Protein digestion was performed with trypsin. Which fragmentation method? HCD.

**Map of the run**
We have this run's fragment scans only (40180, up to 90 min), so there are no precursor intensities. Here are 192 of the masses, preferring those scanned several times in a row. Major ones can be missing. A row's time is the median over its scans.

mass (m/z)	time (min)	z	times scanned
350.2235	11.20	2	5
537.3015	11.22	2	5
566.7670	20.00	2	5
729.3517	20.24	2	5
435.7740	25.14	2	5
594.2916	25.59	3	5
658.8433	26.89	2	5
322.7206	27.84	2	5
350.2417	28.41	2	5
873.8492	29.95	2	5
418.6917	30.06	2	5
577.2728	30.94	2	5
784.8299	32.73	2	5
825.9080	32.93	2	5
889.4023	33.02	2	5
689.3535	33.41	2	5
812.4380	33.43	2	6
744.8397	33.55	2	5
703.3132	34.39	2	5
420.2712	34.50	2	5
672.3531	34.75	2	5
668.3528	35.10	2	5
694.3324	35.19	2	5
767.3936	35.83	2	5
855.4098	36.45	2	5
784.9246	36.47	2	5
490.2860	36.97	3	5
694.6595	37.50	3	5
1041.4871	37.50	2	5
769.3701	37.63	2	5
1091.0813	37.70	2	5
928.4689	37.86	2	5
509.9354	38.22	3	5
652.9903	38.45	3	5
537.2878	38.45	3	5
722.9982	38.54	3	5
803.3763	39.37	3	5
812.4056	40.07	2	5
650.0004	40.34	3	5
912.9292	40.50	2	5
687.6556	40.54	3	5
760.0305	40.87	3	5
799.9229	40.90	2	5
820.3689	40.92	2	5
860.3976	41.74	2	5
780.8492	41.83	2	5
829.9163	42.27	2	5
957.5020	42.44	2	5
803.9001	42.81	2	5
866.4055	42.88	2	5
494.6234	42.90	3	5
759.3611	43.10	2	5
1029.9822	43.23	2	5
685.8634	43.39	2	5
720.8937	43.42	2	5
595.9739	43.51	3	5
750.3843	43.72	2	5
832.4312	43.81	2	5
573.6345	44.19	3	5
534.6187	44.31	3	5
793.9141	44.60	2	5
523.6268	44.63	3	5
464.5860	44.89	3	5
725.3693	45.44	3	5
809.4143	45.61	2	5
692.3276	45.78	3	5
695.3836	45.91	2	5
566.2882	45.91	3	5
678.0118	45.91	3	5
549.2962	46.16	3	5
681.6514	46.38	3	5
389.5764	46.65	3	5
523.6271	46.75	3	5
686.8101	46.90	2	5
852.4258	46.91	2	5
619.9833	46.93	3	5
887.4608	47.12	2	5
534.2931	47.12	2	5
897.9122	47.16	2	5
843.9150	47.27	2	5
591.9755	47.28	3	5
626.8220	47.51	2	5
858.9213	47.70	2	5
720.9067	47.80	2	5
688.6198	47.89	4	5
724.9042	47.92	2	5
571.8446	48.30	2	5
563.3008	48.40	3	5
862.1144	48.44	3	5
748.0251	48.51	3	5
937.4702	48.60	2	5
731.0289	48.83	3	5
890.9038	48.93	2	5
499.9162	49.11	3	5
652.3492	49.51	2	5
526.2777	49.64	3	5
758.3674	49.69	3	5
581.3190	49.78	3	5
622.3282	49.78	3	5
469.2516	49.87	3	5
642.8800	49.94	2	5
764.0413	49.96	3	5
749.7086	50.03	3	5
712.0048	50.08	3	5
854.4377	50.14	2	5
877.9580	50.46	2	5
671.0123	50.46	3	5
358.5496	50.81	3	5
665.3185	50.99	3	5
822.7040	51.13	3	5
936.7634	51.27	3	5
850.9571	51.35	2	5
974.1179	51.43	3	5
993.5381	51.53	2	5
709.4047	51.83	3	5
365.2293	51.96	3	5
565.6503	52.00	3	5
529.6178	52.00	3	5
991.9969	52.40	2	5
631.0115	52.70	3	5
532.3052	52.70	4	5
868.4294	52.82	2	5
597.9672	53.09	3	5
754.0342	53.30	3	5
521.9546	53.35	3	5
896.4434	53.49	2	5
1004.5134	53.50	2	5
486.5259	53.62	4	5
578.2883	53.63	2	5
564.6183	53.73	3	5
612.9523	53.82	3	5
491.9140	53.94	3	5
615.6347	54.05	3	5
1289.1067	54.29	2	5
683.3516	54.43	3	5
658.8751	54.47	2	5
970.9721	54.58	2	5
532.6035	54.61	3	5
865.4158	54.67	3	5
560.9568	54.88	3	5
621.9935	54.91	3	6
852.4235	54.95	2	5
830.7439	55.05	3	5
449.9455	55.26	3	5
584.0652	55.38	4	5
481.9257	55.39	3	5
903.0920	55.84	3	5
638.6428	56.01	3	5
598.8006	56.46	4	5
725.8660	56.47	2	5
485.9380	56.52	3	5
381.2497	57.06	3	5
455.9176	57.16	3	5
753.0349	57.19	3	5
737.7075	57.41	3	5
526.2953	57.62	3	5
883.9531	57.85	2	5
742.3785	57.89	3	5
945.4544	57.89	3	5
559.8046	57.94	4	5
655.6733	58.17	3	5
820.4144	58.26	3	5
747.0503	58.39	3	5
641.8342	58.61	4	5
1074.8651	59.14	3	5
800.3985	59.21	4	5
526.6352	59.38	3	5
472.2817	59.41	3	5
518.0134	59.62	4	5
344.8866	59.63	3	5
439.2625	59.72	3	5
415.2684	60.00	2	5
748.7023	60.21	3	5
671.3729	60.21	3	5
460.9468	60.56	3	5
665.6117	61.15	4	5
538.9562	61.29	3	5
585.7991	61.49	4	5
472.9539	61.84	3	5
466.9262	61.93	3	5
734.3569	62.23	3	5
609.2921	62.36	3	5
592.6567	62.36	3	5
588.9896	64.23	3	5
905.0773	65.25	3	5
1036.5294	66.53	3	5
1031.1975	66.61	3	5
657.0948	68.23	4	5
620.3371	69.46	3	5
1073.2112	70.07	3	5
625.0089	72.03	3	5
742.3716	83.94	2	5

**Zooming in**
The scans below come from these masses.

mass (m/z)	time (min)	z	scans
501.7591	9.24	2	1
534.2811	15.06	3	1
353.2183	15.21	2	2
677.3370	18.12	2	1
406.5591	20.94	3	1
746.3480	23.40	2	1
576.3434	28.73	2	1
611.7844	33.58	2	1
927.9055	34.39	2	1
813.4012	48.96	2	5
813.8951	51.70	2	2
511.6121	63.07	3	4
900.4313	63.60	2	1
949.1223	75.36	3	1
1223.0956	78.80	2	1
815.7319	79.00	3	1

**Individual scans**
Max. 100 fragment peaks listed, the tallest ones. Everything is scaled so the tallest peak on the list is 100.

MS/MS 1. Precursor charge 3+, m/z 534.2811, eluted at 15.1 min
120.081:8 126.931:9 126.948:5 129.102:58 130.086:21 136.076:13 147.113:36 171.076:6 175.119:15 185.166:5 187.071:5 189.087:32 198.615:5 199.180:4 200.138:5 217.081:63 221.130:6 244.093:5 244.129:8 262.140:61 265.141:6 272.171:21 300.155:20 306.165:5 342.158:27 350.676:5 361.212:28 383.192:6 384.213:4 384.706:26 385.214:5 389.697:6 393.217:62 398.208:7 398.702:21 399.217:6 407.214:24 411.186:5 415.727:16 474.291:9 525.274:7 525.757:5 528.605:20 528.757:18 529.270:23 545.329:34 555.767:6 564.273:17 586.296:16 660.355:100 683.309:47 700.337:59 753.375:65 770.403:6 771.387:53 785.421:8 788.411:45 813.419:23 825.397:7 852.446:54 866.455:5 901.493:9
Putative peptide: RKEDGNLQDALVDK
Probability: 0.99
Labelled peaks:
129.102,y1-18
130.086,y1-17
147.113,y1
187.071,internal-DA
244.093,internal-QD
244.129,y2-18
262.140,y2
265.141,b4(2+)
300.155,internal-DAL
342.158,b6-17(2+)
350.676,b6(2+)
361.212,y3
398.208,b7-18(2+)
398.702,b7-17(2+)
407.214,b7(2+)
474.291,y4
528.605,p-17(3+)
528.757,b9(2+)
529.270,b4
545.329,y5
555.767,b10-17(2+)
564.273,b10(2+)
586.296,b5
660.355,y6
683.309,b6-17
700.337,b6
770.403,y7-18
771.387,y7-17
785.421,a7
788.411,y7
813.419,b7
901.493,y8

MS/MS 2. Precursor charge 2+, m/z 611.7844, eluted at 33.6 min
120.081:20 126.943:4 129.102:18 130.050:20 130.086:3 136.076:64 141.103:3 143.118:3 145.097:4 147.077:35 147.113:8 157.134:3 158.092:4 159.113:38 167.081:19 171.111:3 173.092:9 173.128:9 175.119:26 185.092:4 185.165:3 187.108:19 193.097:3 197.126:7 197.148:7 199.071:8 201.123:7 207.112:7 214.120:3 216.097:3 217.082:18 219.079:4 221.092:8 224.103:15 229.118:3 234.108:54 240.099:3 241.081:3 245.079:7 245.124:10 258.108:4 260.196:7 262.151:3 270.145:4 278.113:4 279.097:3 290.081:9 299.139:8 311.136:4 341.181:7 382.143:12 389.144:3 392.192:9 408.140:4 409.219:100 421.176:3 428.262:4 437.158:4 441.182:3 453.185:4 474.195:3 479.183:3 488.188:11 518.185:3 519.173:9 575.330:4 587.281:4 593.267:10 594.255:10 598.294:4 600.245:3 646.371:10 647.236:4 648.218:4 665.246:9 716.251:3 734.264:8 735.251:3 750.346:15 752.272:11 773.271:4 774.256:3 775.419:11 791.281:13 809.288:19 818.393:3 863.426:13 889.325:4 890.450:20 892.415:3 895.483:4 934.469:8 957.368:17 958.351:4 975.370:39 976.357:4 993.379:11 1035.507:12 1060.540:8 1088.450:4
Putative peptide: no reliable match

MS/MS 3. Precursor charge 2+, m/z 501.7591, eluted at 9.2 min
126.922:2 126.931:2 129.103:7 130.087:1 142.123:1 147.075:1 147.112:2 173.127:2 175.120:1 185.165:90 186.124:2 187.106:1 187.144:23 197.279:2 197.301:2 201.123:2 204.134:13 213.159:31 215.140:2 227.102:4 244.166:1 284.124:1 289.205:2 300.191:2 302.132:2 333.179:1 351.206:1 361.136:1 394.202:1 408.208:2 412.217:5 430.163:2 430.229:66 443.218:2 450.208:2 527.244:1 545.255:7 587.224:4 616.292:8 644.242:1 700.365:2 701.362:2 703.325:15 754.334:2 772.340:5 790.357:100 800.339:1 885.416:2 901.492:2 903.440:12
Putative peptide: VLSSADPEGK
Probability: 0.99
Labelled peaks:
129.103,y1-18
130.087,y1-17
147.112,y1
173.127,internal-LS-28
185.165,a2
186.124,y2-18
187.106,y2-17
201.123,internal-LS
204.134,y2
213.159,b2
227.102,internal-PE
284.124,internal-ADP
300.191,b3
333.179,y3
361.136,internal-SSAD
412.217,y4-18
430.229,y4
443.218,y9-18(2+)
527.244,y5-18
545.255,y5
616.292,y6
703.325,y7
772.340,y8-18
790.357,y8
903.440,y9

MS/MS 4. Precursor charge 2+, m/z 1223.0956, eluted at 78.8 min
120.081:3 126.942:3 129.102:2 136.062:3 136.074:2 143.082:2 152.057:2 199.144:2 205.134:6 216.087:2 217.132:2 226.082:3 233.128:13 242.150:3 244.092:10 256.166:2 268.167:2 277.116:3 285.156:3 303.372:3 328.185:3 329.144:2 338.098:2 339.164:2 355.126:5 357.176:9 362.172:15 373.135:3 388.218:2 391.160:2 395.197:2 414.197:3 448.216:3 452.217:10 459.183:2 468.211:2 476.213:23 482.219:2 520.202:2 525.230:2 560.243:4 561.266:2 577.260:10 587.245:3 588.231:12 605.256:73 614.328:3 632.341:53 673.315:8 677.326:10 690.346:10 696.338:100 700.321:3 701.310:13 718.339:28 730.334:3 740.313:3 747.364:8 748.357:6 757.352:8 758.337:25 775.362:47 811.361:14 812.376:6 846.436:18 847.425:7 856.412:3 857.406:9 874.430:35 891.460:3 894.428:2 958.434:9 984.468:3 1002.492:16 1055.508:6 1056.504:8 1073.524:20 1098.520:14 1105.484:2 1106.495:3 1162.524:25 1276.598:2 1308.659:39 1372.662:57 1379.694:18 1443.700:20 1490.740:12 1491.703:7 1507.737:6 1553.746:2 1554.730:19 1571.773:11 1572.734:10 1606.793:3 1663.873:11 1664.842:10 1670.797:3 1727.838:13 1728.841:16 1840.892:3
Putative peptide: AFE(+14.02)NELGVQAPIGFFDPFGM(+15.99)TK
Probability: 0.35
Also possible: something unlisted - 0.65
Labelled peaks:
120.081,Imm-F
129.102,y1-18
226.082,internal-NE-18
244.092,internal-NE
268.167,internal-PIG
285.156,internal-GVQ
339.164,internal-NEL-18
357.176,internal-NEL
362.172,b3
388.218,y4-64
395.197,y3
414.197,internal-NELG
448.216,a4
452.217,y4
459.183,b4-17
476.213,b4
577.260,a5
587.245,b5-18
588.231,b5-17
605.256,b5
632.341,y6-64
677.326,internal-PIGFFD
690.346,a6
696.338,y6
700.321,b6-18
701.310,b6-17
718.339,b6
747.364,a7
757.352,b7-18
758.337,b7-17
775.362,b7
811.361,y7
846.436,a8
856.412,b8-18
857.406,b8-17
874.430,b8
958.434,y8
984.468,b9-18
1002.492,b9
1055.508,b10-18
1056.504,b10-17
1073.524,b10
1098.520,y10-64
1162.524,y10
1308.659,y12-64
1372.662,y12
1379.694,y13-64
1443.700,y13
1553.746,y14-18
1554.730,y14-17
1571.773,y14
1727.838,y16
1728.841,y16 iso1

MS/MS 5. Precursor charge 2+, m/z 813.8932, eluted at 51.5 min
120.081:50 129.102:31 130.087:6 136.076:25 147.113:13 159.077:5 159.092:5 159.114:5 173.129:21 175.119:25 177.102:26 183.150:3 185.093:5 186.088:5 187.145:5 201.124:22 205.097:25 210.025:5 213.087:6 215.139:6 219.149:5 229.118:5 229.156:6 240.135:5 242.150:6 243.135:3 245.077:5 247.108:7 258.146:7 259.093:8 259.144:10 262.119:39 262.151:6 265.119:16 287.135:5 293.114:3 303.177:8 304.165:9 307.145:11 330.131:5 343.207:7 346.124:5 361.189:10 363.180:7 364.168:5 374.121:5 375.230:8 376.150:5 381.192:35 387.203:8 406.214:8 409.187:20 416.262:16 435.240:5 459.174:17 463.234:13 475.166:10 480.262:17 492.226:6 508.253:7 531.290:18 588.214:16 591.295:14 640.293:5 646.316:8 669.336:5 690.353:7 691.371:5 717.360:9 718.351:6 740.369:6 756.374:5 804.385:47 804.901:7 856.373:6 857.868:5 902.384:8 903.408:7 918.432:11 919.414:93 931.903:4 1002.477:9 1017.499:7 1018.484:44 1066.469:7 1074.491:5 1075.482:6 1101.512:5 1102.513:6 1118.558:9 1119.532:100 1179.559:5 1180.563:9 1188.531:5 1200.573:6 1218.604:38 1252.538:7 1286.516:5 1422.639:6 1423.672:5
Putative peptide: GFGFVTVN(+0.98)SADDIQR
Probability: 0.99
Labelled peaks:
120.081,Imm-F
159.077,internal-SA
173.129,internal-VT-28
175.119,y1
177.102,a2
201.124,internal-VT
205.097,b2
229.118,internal-DI
242.150,internal-IQ
262.119,b3
303.177,y2
304.165,internal-GFV
381.192,a4
409.187,b4
416.262,y3
480.262,a5
508.253,b5
531.290,y4
591.295,b6-18
646.316,y5
717.360,y6
804.385,y7
902.384,y8-17
919.414,y8
1018.484,y9
1101.512,y10-18
1102.513,y10-17
1119.532,y10
1218.604,y11

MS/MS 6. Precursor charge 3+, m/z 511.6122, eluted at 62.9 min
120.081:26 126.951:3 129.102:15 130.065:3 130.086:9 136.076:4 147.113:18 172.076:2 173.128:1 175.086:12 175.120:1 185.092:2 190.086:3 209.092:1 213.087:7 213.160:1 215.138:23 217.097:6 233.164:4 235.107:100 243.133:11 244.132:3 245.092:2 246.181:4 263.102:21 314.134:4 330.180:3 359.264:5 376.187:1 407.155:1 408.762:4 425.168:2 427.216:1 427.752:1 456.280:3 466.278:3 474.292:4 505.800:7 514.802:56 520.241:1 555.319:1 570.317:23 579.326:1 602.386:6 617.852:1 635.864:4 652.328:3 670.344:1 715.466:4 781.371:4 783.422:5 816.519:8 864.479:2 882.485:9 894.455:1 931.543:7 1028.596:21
Putative peptide: DFLEPDTIKDLVK
Probability: 0.99
Labelled peaks:
120.081,Imm-F
129.102,y1-18
130.086,y1-17
147.113,y1
185.092,internal-PD-28
213.087,internal-PD
213.160,internal-LV
215.138,internal-TI
235.107,a2
243.133,internal-LE
245.092,b2-18
246.181,y2
263.102,b2
314.134,internal-PDT
359.264,y3
376.187,b3
408.762,y7(2+)
427.216,internal-PDTI
456.280,y4-18
466.278,y8(2+)
474.292,y4
505.800,y9-18(2+)
514.802,y9(2+)
570.317,y10-18(2+)
579.326,y10(2+)
602.386,y5
635.864,y11(2+)
670.344,internal-PDTIKD
715.466,y6
816.519,y7
931.543,y8
1028.596,y9

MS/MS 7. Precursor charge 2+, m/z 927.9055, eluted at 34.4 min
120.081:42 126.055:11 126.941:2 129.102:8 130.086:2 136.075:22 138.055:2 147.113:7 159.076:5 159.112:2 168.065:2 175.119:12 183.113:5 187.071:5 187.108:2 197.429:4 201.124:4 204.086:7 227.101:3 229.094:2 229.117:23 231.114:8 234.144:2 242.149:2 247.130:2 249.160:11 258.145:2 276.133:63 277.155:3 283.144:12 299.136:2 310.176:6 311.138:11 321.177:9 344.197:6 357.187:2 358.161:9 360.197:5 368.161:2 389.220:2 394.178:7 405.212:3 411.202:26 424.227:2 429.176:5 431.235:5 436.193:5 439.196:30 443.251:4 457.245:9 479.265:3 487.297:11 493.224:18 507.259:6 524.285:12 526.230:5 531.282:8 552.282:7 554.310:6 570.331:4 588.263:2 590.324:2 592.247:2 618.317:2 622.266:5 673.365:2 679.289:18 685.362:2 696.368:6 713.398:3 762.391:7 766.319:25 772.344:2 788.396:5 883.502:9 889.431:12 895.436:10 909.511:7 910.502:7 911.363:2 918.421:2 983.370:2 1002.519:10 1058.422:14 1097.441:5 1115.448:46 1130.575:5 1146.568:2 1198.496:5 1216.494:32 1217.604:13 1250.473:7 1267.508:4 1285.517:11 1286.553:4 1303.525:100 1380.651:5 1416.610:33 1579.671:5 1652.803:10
Putative peptide: GAFYISTGEYSGEGDSSK
Probability: 0.99
Labelled peaks:
120.081,Imm-F
129.102,y1-18
130.086,y1-17
136.075,Imm-Y
147.113,y1
159.076,internal-TG
183.113,internal-IS-18
187.071,internal-GE
201.124,internal-IS
234.144,y2
249.160,internal-YI-28
276.133,b3
277.155,internal-YI
283.144,internal-FY-28
311.138,internal-FY
321.177,y3
411.202,a4
439.196,b4
493.224,y5
524.285,a5
552.282,b5
622.266,y6
679.289,y7
766.319,y8
911.363,y9-18
1058.422,y10
1097.441,y11-18
1115.448,y11
1216.494,y12
1285.517,y13-18
1303.525,y13
1416.610,y14
1579.671,y15

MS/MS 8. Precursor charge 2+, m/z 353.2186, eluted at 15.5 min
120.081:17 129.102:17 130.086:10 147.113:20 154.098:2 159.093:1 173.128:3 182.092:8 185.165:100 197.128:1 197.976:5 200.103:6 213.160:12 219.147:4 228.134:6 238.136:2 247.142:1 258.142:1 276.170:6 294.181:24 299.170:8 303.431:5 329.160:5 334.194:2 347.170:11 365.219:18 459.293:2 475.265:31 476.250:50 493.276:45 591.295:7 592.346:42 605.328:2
Putative peptide: unknown

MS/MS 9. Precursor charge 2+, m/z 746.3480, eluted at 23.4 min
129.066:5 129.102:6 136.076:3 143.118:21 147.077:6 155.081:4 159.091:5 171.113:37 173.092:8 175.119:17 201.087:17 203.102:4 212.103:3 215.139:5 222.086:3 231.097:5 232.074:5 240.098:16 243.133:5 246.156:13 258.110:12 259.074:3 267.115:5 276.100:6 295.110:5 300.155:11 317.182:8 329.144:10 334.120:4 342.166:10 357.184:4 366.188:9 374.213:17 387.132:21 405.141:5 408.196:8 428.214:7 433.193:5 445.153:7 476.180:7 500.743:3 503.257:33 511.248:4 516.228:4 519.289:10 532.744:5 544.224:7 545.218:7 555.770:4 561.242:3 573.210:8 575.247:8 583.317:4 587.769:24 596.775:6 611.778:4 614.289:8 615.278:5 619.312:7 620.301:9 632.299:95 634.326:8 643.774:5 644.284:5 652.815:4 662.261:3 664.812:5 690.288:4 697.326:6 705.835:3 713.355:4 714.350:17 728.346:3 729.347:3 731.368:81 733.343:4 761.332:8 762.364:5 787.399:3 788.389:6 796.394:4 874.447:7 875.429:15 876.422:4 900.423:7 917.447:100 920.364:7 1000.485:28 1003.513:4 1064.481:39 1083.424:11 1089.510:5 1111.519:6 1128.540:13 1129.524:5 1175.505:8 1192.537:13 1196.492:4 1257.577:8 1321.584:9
Putative peptide: VAEQM(+15.99)WVEEQAR
Probability: 0.99
Labelled peaks:
143.118,a2
159.091,Imm-W
171.113,b2
173.092,internal-AE-28
175.119,y1
201.087,internal-AE
240.098,internal-EQ-18
246.156,y2
258.110,internal-EQ
276.100,internal-QM(+15.99)
300.155,b3
329.144,internal-AEQ
334.120,internal-M(+15.99)W
357.184,y3-17
366.188,y6(2+)
374.213,y3
387.132,internal-EQM(+15.99)-18
405.141,internal-EQM(+15.99)
428.214,b4
433.193,internal-M(+15.99)WV
476.180,internal-AEQM(+15.99)
500.743,y8-64(2+)
503.257,y4
511.248,b5-64
532.744,y8(2+)
575.247,b5
587.769,y9-18(2+)
596.775,y9(2+)
614.289,y5-18
615.278,y5-17
632.299,y5
697.326,b6-64
713.355,y6-18
714.350,p-64(2+)
731.368,y6
761.332,b6
796.394,b7-64
900.423,y7-17
917.447,y7
1000.485,y8-64
1064.481,y8
1128.540,y9-64
1175.505,y9-17
1192.537,y9
1257.577,y10-64
1321.584,y10

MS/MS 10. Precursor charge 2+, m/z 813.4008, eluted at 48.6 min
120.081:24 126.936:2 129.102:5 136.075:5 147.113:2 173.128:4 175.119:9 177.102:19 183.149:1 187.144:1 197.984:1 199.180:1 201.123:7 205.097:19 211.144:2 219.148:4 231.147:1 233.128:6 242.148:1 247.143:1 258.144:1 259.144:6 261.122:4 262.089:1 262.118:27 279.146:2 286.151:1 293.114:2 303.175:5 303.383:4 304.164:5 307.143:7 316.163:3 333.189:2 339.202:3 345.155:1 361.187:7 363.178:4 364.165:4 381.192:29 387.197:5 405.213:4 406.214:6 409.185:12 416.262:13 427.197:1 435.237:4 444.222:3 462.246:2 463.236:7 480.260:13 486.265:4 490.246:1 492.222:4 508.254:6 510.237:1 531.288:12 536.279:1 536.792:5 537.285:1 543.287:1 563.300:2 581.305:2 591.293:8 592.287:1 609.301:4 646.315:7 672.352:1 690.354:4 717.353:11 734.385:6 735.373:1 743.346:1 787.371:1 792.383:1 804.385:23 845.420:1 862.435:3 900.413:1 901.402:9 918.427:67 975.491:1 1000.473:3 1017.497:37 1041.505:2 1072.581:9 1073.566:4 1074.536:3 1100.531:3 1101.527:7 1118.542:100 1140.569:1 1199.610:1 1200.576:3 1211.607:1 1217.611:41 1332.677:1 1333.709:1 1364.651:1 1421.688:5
Against scan 5, the neutral mass is about 0.98 Da lighter. Recurring here: scan 5's b5, y1, y2, y3, y4, y5, y6 and y7. Moved by the same mass: scan 5's y8 to 918.427, y9 to 1017.497, y10 to 1118.542, y11 to 1217.611.
Putative peptide: GFGFVTVNSADDIQR
Probability: 0.99
Labelled peaks:
120.081,Imm-F
173.128,internal-VT-28
175.119,y1
177.102,a2
201.123,internal-VT
205.097,b2
219.148,internal-FV-28
242.148,internal-IQ
247.143,internal-FV
262.118,b3
286.151,y2-17
303.175,y2
304.164,internal-GFV
381.192,a4
405.213,internal-GFVT
409.185,b4
416.262,y3
480.260,a5
490.246,b5-18
508.254,b5
531.288,y4
581.305,a6
591.293,b6-18
609.301,b6
646.315,y5
690.354,b7-18
717.353,y6
804.385,y7
900.413,y8-18
901.402,y8-17
918.427,y8
1000.473,y9-17
1017.497,y9
1100.531,y10-18
1118.542,y10
1199.610,y11-18
1200.576,y11-17
1217.611,y11
1421.688,y13

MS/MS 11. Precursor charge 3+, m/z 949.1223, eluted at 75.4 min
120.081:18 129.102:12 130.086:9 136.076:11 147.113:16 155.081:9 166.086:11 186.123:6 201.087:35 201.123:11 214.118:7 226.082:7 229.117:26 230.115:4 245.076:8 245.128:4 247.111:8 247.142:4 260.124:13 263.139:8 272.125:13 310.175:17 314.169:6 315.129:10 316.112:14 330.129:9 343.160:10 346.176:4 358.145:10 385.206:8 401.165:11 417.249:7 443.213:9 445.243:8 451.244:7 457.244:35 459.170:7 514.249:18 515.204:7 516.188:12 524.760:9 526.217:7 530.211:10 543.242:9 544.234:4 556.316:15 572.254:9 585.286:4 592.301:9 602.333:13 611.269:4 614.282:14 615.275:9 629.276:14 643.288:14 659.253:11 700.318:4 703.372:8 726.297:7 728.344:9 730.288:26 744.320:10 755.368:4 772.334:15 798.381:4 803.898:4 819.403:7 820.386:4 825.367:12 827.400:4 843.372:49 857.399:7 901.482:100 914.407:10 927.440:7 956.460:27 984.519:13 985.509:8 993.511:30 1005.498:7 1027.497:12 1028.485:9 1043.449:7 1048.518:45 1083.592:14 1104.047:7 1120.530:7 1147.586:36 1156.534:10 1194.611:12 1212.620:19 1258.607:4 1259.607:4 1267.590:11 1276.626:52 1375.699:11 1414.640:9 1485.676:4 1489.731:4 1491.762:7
Putative peptide: IDVDEAEAIAEAENVEVM(+15.99)PTFVFYK
Probability: 0.99
Labelled peaks:
120.081,Imm-F
129.102,y1-18
130.086,y1-17
136.076,Imm-Y
147.113,y1
186.123,internal-NV-28
201.087,internal-EA
201.123,a2
214.118,internal-NV
229.117,b2
245.076,internal-DE
247.111,internal-VM(+15.99)
247.142,internal-FV
272.125,internal-AEA
310.175,y2
314.169,internal-EAI
315.129,internal-AEN
316.112,internal-DEA
330.129,internal-DVD
343.160,internal-ENV
346.176,internal-PTF
385.206,internal-AEAI
401.165,internal-EAEA
443.213,b4
445.243,internal-PTFV
451.244,y7(2+)
457.244,y3
459.170,internal-DVDE
524.760,y8(2+)
556.316,y4
572.254,b5
643.288,b6
703.372,y5
772.334,b7
825.367,b8-18
843.372,b8
901.482,y7
956.460,b9
984.519,y8-64
1027.497,b10
1048.518,y8
1083.592,y9-64
1147.586,y9
1156.534,b11
1258.607,y10-18
1259.607,y10-18 iso1
1276.626,y10
1375.699,y11
1489.731,y12

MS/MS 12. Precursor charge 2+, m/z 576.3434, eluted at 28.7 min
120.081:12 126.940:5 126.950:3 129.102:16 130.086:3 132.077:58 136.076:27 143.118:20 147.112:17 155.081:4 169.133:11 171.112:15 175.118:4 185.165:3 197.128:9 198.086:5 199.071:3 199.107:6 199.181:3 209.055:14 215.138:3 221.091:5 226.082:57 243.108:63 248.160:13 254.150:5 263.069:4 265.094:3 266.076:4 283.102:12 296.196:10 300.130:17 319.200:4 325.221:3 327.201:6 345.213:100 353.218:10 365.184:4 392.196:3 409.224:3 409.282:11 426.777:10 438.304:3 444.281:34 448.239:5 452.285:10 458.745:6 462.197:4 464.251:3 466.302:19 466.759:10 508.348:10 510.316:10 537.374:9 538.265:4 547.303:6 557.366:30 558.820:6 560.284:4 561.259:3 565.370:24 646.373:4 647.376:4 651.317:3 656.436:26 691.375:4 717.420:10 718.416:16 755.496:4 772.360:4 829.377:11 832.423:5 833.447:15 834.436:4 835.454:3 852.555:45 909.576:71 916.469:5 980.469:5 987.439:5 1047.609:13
Putative peptide: NQGPVVIVPTK
Probability: 0.99
Labelled peaks:
129.102,y1-18
130.086,y1-17
147.112,y1
155.081,internal-GP
169.133,internal-PV-28
171.112,internal-PT-28
197.128,internal-PV
199.107,internal-PT
226.082,b2-17
243.108,b2
248.160,y2
254.150,internal-GPV
283.102,b3-17
296.196,internal-PVV
300.130,b3
327.201,y3-18
345.213,y3
353.218,internal-GPVV
409.282,internal-PVVI
426.777,y8(2+)
444.281,y4
508.348,internal-PVVIV
510.316,y10-18(2+)
557.366,y5
656.436,y6
691.375,b7-17
755.496,y7
852.555,y8
909.576,y9

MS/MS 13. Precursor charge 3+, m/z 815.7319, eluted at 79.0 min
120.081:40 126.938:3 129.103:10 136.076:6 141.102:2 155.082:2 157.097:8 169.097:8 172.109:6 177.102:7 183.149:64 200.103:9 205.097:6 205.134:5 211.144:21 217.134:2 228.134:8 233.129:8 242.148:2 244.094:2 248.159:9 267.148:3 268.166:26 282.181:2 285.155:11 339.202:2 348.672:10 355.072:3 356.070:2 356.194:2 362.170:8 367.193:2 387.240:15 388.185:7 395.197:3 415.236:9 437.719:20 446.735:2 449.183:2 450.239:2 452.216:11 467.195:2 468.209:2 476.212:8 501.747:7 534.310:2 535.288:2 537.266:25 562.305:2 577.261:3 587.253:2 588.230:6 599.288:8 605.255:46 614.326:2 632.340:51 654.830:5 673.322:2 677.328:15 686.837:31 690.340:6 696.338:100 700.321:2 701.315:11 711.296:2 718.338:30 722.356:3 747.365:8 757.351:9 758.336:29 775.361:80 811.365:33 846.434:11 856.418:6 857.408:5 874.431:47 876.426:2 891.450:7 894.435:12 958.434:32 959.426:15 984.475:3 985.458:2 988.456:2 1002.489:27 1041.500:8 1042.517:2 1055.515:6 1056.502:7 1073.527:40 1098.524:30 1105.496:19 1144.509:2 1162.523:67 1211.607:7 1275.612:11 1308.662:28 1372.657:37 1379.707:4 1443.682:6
Putative peptide: AFE(+14.02)NELGVQAPIGFFDPFGM(+15.99)TK
Probability: 0.50
Also possible: something unlisted - 0.50
Labelled peaks:
120.081,Imm-F
129.103,y1-18
141.102,internal-AP-28
157.097,internal-GV
169.097,internal-AP
172.109,internal-QA-28
177.102,internal-GF-28
183.149,internal-PI-28
200.103,internal-QA
205.097,internal-GF
211.144,internal-PI
228.134,internal-VQ
244.094,internal-NE
248.159,y2
268.166,internal-PIG
282.181,internal-API
285.155,internal-GVQ
339.202,internal-APIG
348.672,y6(2+)
356.194,internal-GVQA
362.170,b3
395.197,y3
415.236,internal-PIGF
449.183,internal-PFGM(+15.99)
452.216,y4
467.195,internal-GFFD
476.212,b4
535.288,y5-64
562.305,internal-PIGFF
577.261,a5
587.253,b5-18
588.230,b5-17
599.288,y5
605.255,b5
632.340,y6-64
654.830,y12-64(2+)
677.328,internal-PIGFFD
686.837,y12(2+)
696.338,y6
700.321,b6-18
701.315,b6-17
718.338,b6
722.356,y13(2+)
747.365,a7
757.351,b7-18
758.336,b7-17
775.361,b7
811.365,y7
846.434,a8
856.418,b8-18
857.408,b8-17
874.431,b8
894.435,y8-64
958.434,y8
984.475,b9-18
985.458,b9-17
1002.489,b9
1041.500,y9-64
1042.517,y19(2+)
1055.515,b10-18
1056.502,b10-17
1073.527,b10
1098.524,y10-64
1105.496,y9
1144.509,y10-18
1162.523,y10
1211.607,y11-64
1275.612,y11
1308.662,y12-64
1372.657,y12
1379.707,y13-64
1443.682,y13

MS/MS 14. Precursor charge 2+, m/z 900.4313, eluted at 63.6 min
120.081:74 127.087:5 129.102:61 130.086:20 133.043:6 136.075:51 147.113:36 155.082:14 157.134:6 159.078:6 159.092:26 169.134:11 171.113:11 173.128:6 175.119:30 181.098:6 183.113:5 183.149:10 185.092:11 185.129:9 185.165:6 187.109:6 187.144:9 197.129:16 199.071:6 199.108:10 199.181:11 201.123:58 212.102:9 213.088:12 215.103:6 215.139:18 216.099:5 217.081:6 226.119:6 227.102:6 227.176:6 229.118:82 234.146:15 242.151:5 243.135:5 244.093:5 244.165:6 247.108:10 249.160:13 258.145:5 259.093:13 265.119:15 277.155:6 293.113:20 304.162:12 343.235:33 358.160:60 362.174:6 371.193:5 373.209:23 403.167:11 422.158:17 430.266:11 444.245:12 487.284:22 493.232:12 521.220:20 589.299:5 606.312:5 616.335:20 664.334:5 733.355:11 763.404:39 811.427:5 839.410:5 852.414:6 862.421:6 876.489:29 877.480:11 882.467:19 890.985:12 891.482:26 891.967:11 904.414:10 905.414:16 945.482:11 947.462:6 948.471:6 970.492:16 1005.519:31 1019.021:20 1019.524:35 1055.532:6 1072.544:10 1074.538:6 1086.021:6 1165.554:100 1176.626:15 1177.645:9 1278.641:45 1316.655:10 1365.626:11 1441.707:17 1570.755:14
Putative peptide: unassigned

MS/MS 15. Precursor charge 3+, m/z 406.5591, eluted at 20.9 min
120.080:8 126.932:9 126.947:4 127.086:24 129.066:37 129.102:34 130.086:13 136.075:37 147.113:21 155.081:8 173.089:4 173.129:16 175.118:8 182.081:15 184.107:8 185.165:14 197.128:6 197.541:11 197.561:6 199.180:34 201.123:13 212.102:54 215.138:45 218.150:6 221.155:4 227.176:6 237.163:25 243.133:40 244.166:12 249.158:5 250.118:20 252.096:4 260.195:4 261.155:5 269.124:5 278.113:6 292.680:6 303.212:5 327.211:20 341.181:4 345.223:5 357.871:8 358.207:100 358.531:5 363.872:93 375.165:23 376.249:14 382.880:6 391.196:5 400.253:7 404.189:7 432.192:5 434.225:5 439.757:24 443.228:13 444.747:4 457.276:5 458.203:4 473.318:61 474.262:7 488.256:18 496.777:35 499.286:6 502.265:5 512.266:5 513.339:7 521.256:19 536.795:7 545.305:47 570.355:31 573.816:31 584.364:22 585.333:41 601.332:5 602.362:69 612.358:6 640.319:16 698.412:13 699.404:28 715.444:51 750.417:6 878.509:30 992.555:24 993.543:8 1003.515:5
Putative peptide: AGPNYLEGLRK
Probability: 0.99
Labelled peaks:
129.066,b2
129.102,y1-18
130.086,y1-17
136.075,Imm-Y
147.113,y1
237.163,y4(2+)
269.124,internal-GPN
292.680,y5-18(2+)
303.212,y2
327.211,internal-GLR
363.872,y9(3+)
375.165,internal-PNY
382.880,y10(3+)
391.196,internal-NYL
439.757,y7(2+)
473.318,y4
496.777,y8(2+)
536.795,y9-17(2+)
545.305,y9(2+)
573.816,y10(2+)
585.333,y5-17
602.362,y5
698.412,y6-17
715.444,y6
878.509,y7
992.555,y8

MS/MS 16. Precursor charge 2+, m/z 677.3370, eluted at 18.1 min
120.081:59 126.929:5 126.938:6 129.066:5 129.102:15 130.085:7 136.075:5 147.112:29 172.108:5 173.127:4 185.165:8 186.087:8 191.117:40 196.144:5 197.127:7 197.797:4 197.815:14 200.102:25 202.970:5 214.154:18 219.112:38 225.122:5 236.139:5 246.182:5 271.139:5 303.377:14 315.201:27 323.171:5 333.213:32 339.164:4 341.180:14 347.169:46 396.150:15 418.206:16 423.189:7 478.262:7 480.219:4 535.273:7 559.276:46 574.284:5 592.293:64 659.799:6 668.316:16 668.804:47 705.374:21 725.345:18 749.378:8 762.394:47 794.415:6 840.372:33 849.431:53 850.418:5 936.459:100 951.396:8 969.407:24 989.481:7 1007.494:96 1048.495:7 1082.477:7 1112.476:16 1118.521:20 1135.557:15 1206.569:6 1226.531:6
Putative peptide: FAQASSGIGSDSVK
Probability: 0.99
Labelled peaks:
120.081,Imm-F
129.102,y1-18
130.085,y1-17
147.112,y1
172.108,internal-AQ-28
191.117,a2
200.102,internal-AQ
219.112,b2
246.182,y2
271.139,internal-AQA
315.201,y3-18
333.213,y3
347.169,b3
418.206,b4
535.273,y5
559.276,y12-18(2+)
574.284,y6-18
592.293,y6
705.374,y7
762.394,y8
849.431,y9
936.459,y10
989.481,y11-18
1007.494,y11
1118.521,y12-17
1135.557,y12

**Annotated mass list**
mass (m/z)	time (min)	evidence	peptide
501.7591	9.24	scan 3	VLSSADPEGK
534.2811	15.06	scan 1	RKEDGNLQDALVDK
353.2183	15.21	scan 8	no label
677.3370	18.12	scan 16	FAQASSGIGSDSVK
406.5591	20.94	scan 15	AGPNYLEGLRK
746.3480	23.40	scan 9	VAEQM(+15.99)WVEEQAR
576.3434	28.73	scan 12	NQGPVVIVPTK
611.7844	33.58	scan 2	no label
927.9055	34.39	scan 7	GAFYISTGEYSGEGDSSK
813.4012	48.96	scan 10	GFGFVTVNSADDIQR
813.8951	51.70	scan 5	GFGFVTVN(+0.98)SADDIQR
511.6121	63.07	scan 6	DFLEPDTIKDLVK
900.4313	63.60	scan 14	no label
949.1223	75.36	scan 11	IDVDEAEAIAEAENVEVM(+15.99)PTFVFYK
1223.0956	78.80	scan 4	AFE(+14.02)NELGVQAPIGFFDPFGM(+15.99)TK (only a guess)
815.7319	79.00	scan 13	AFE(+14.02)NELGVQAPIGFFDPFGM(+15.99)TK (uncertain)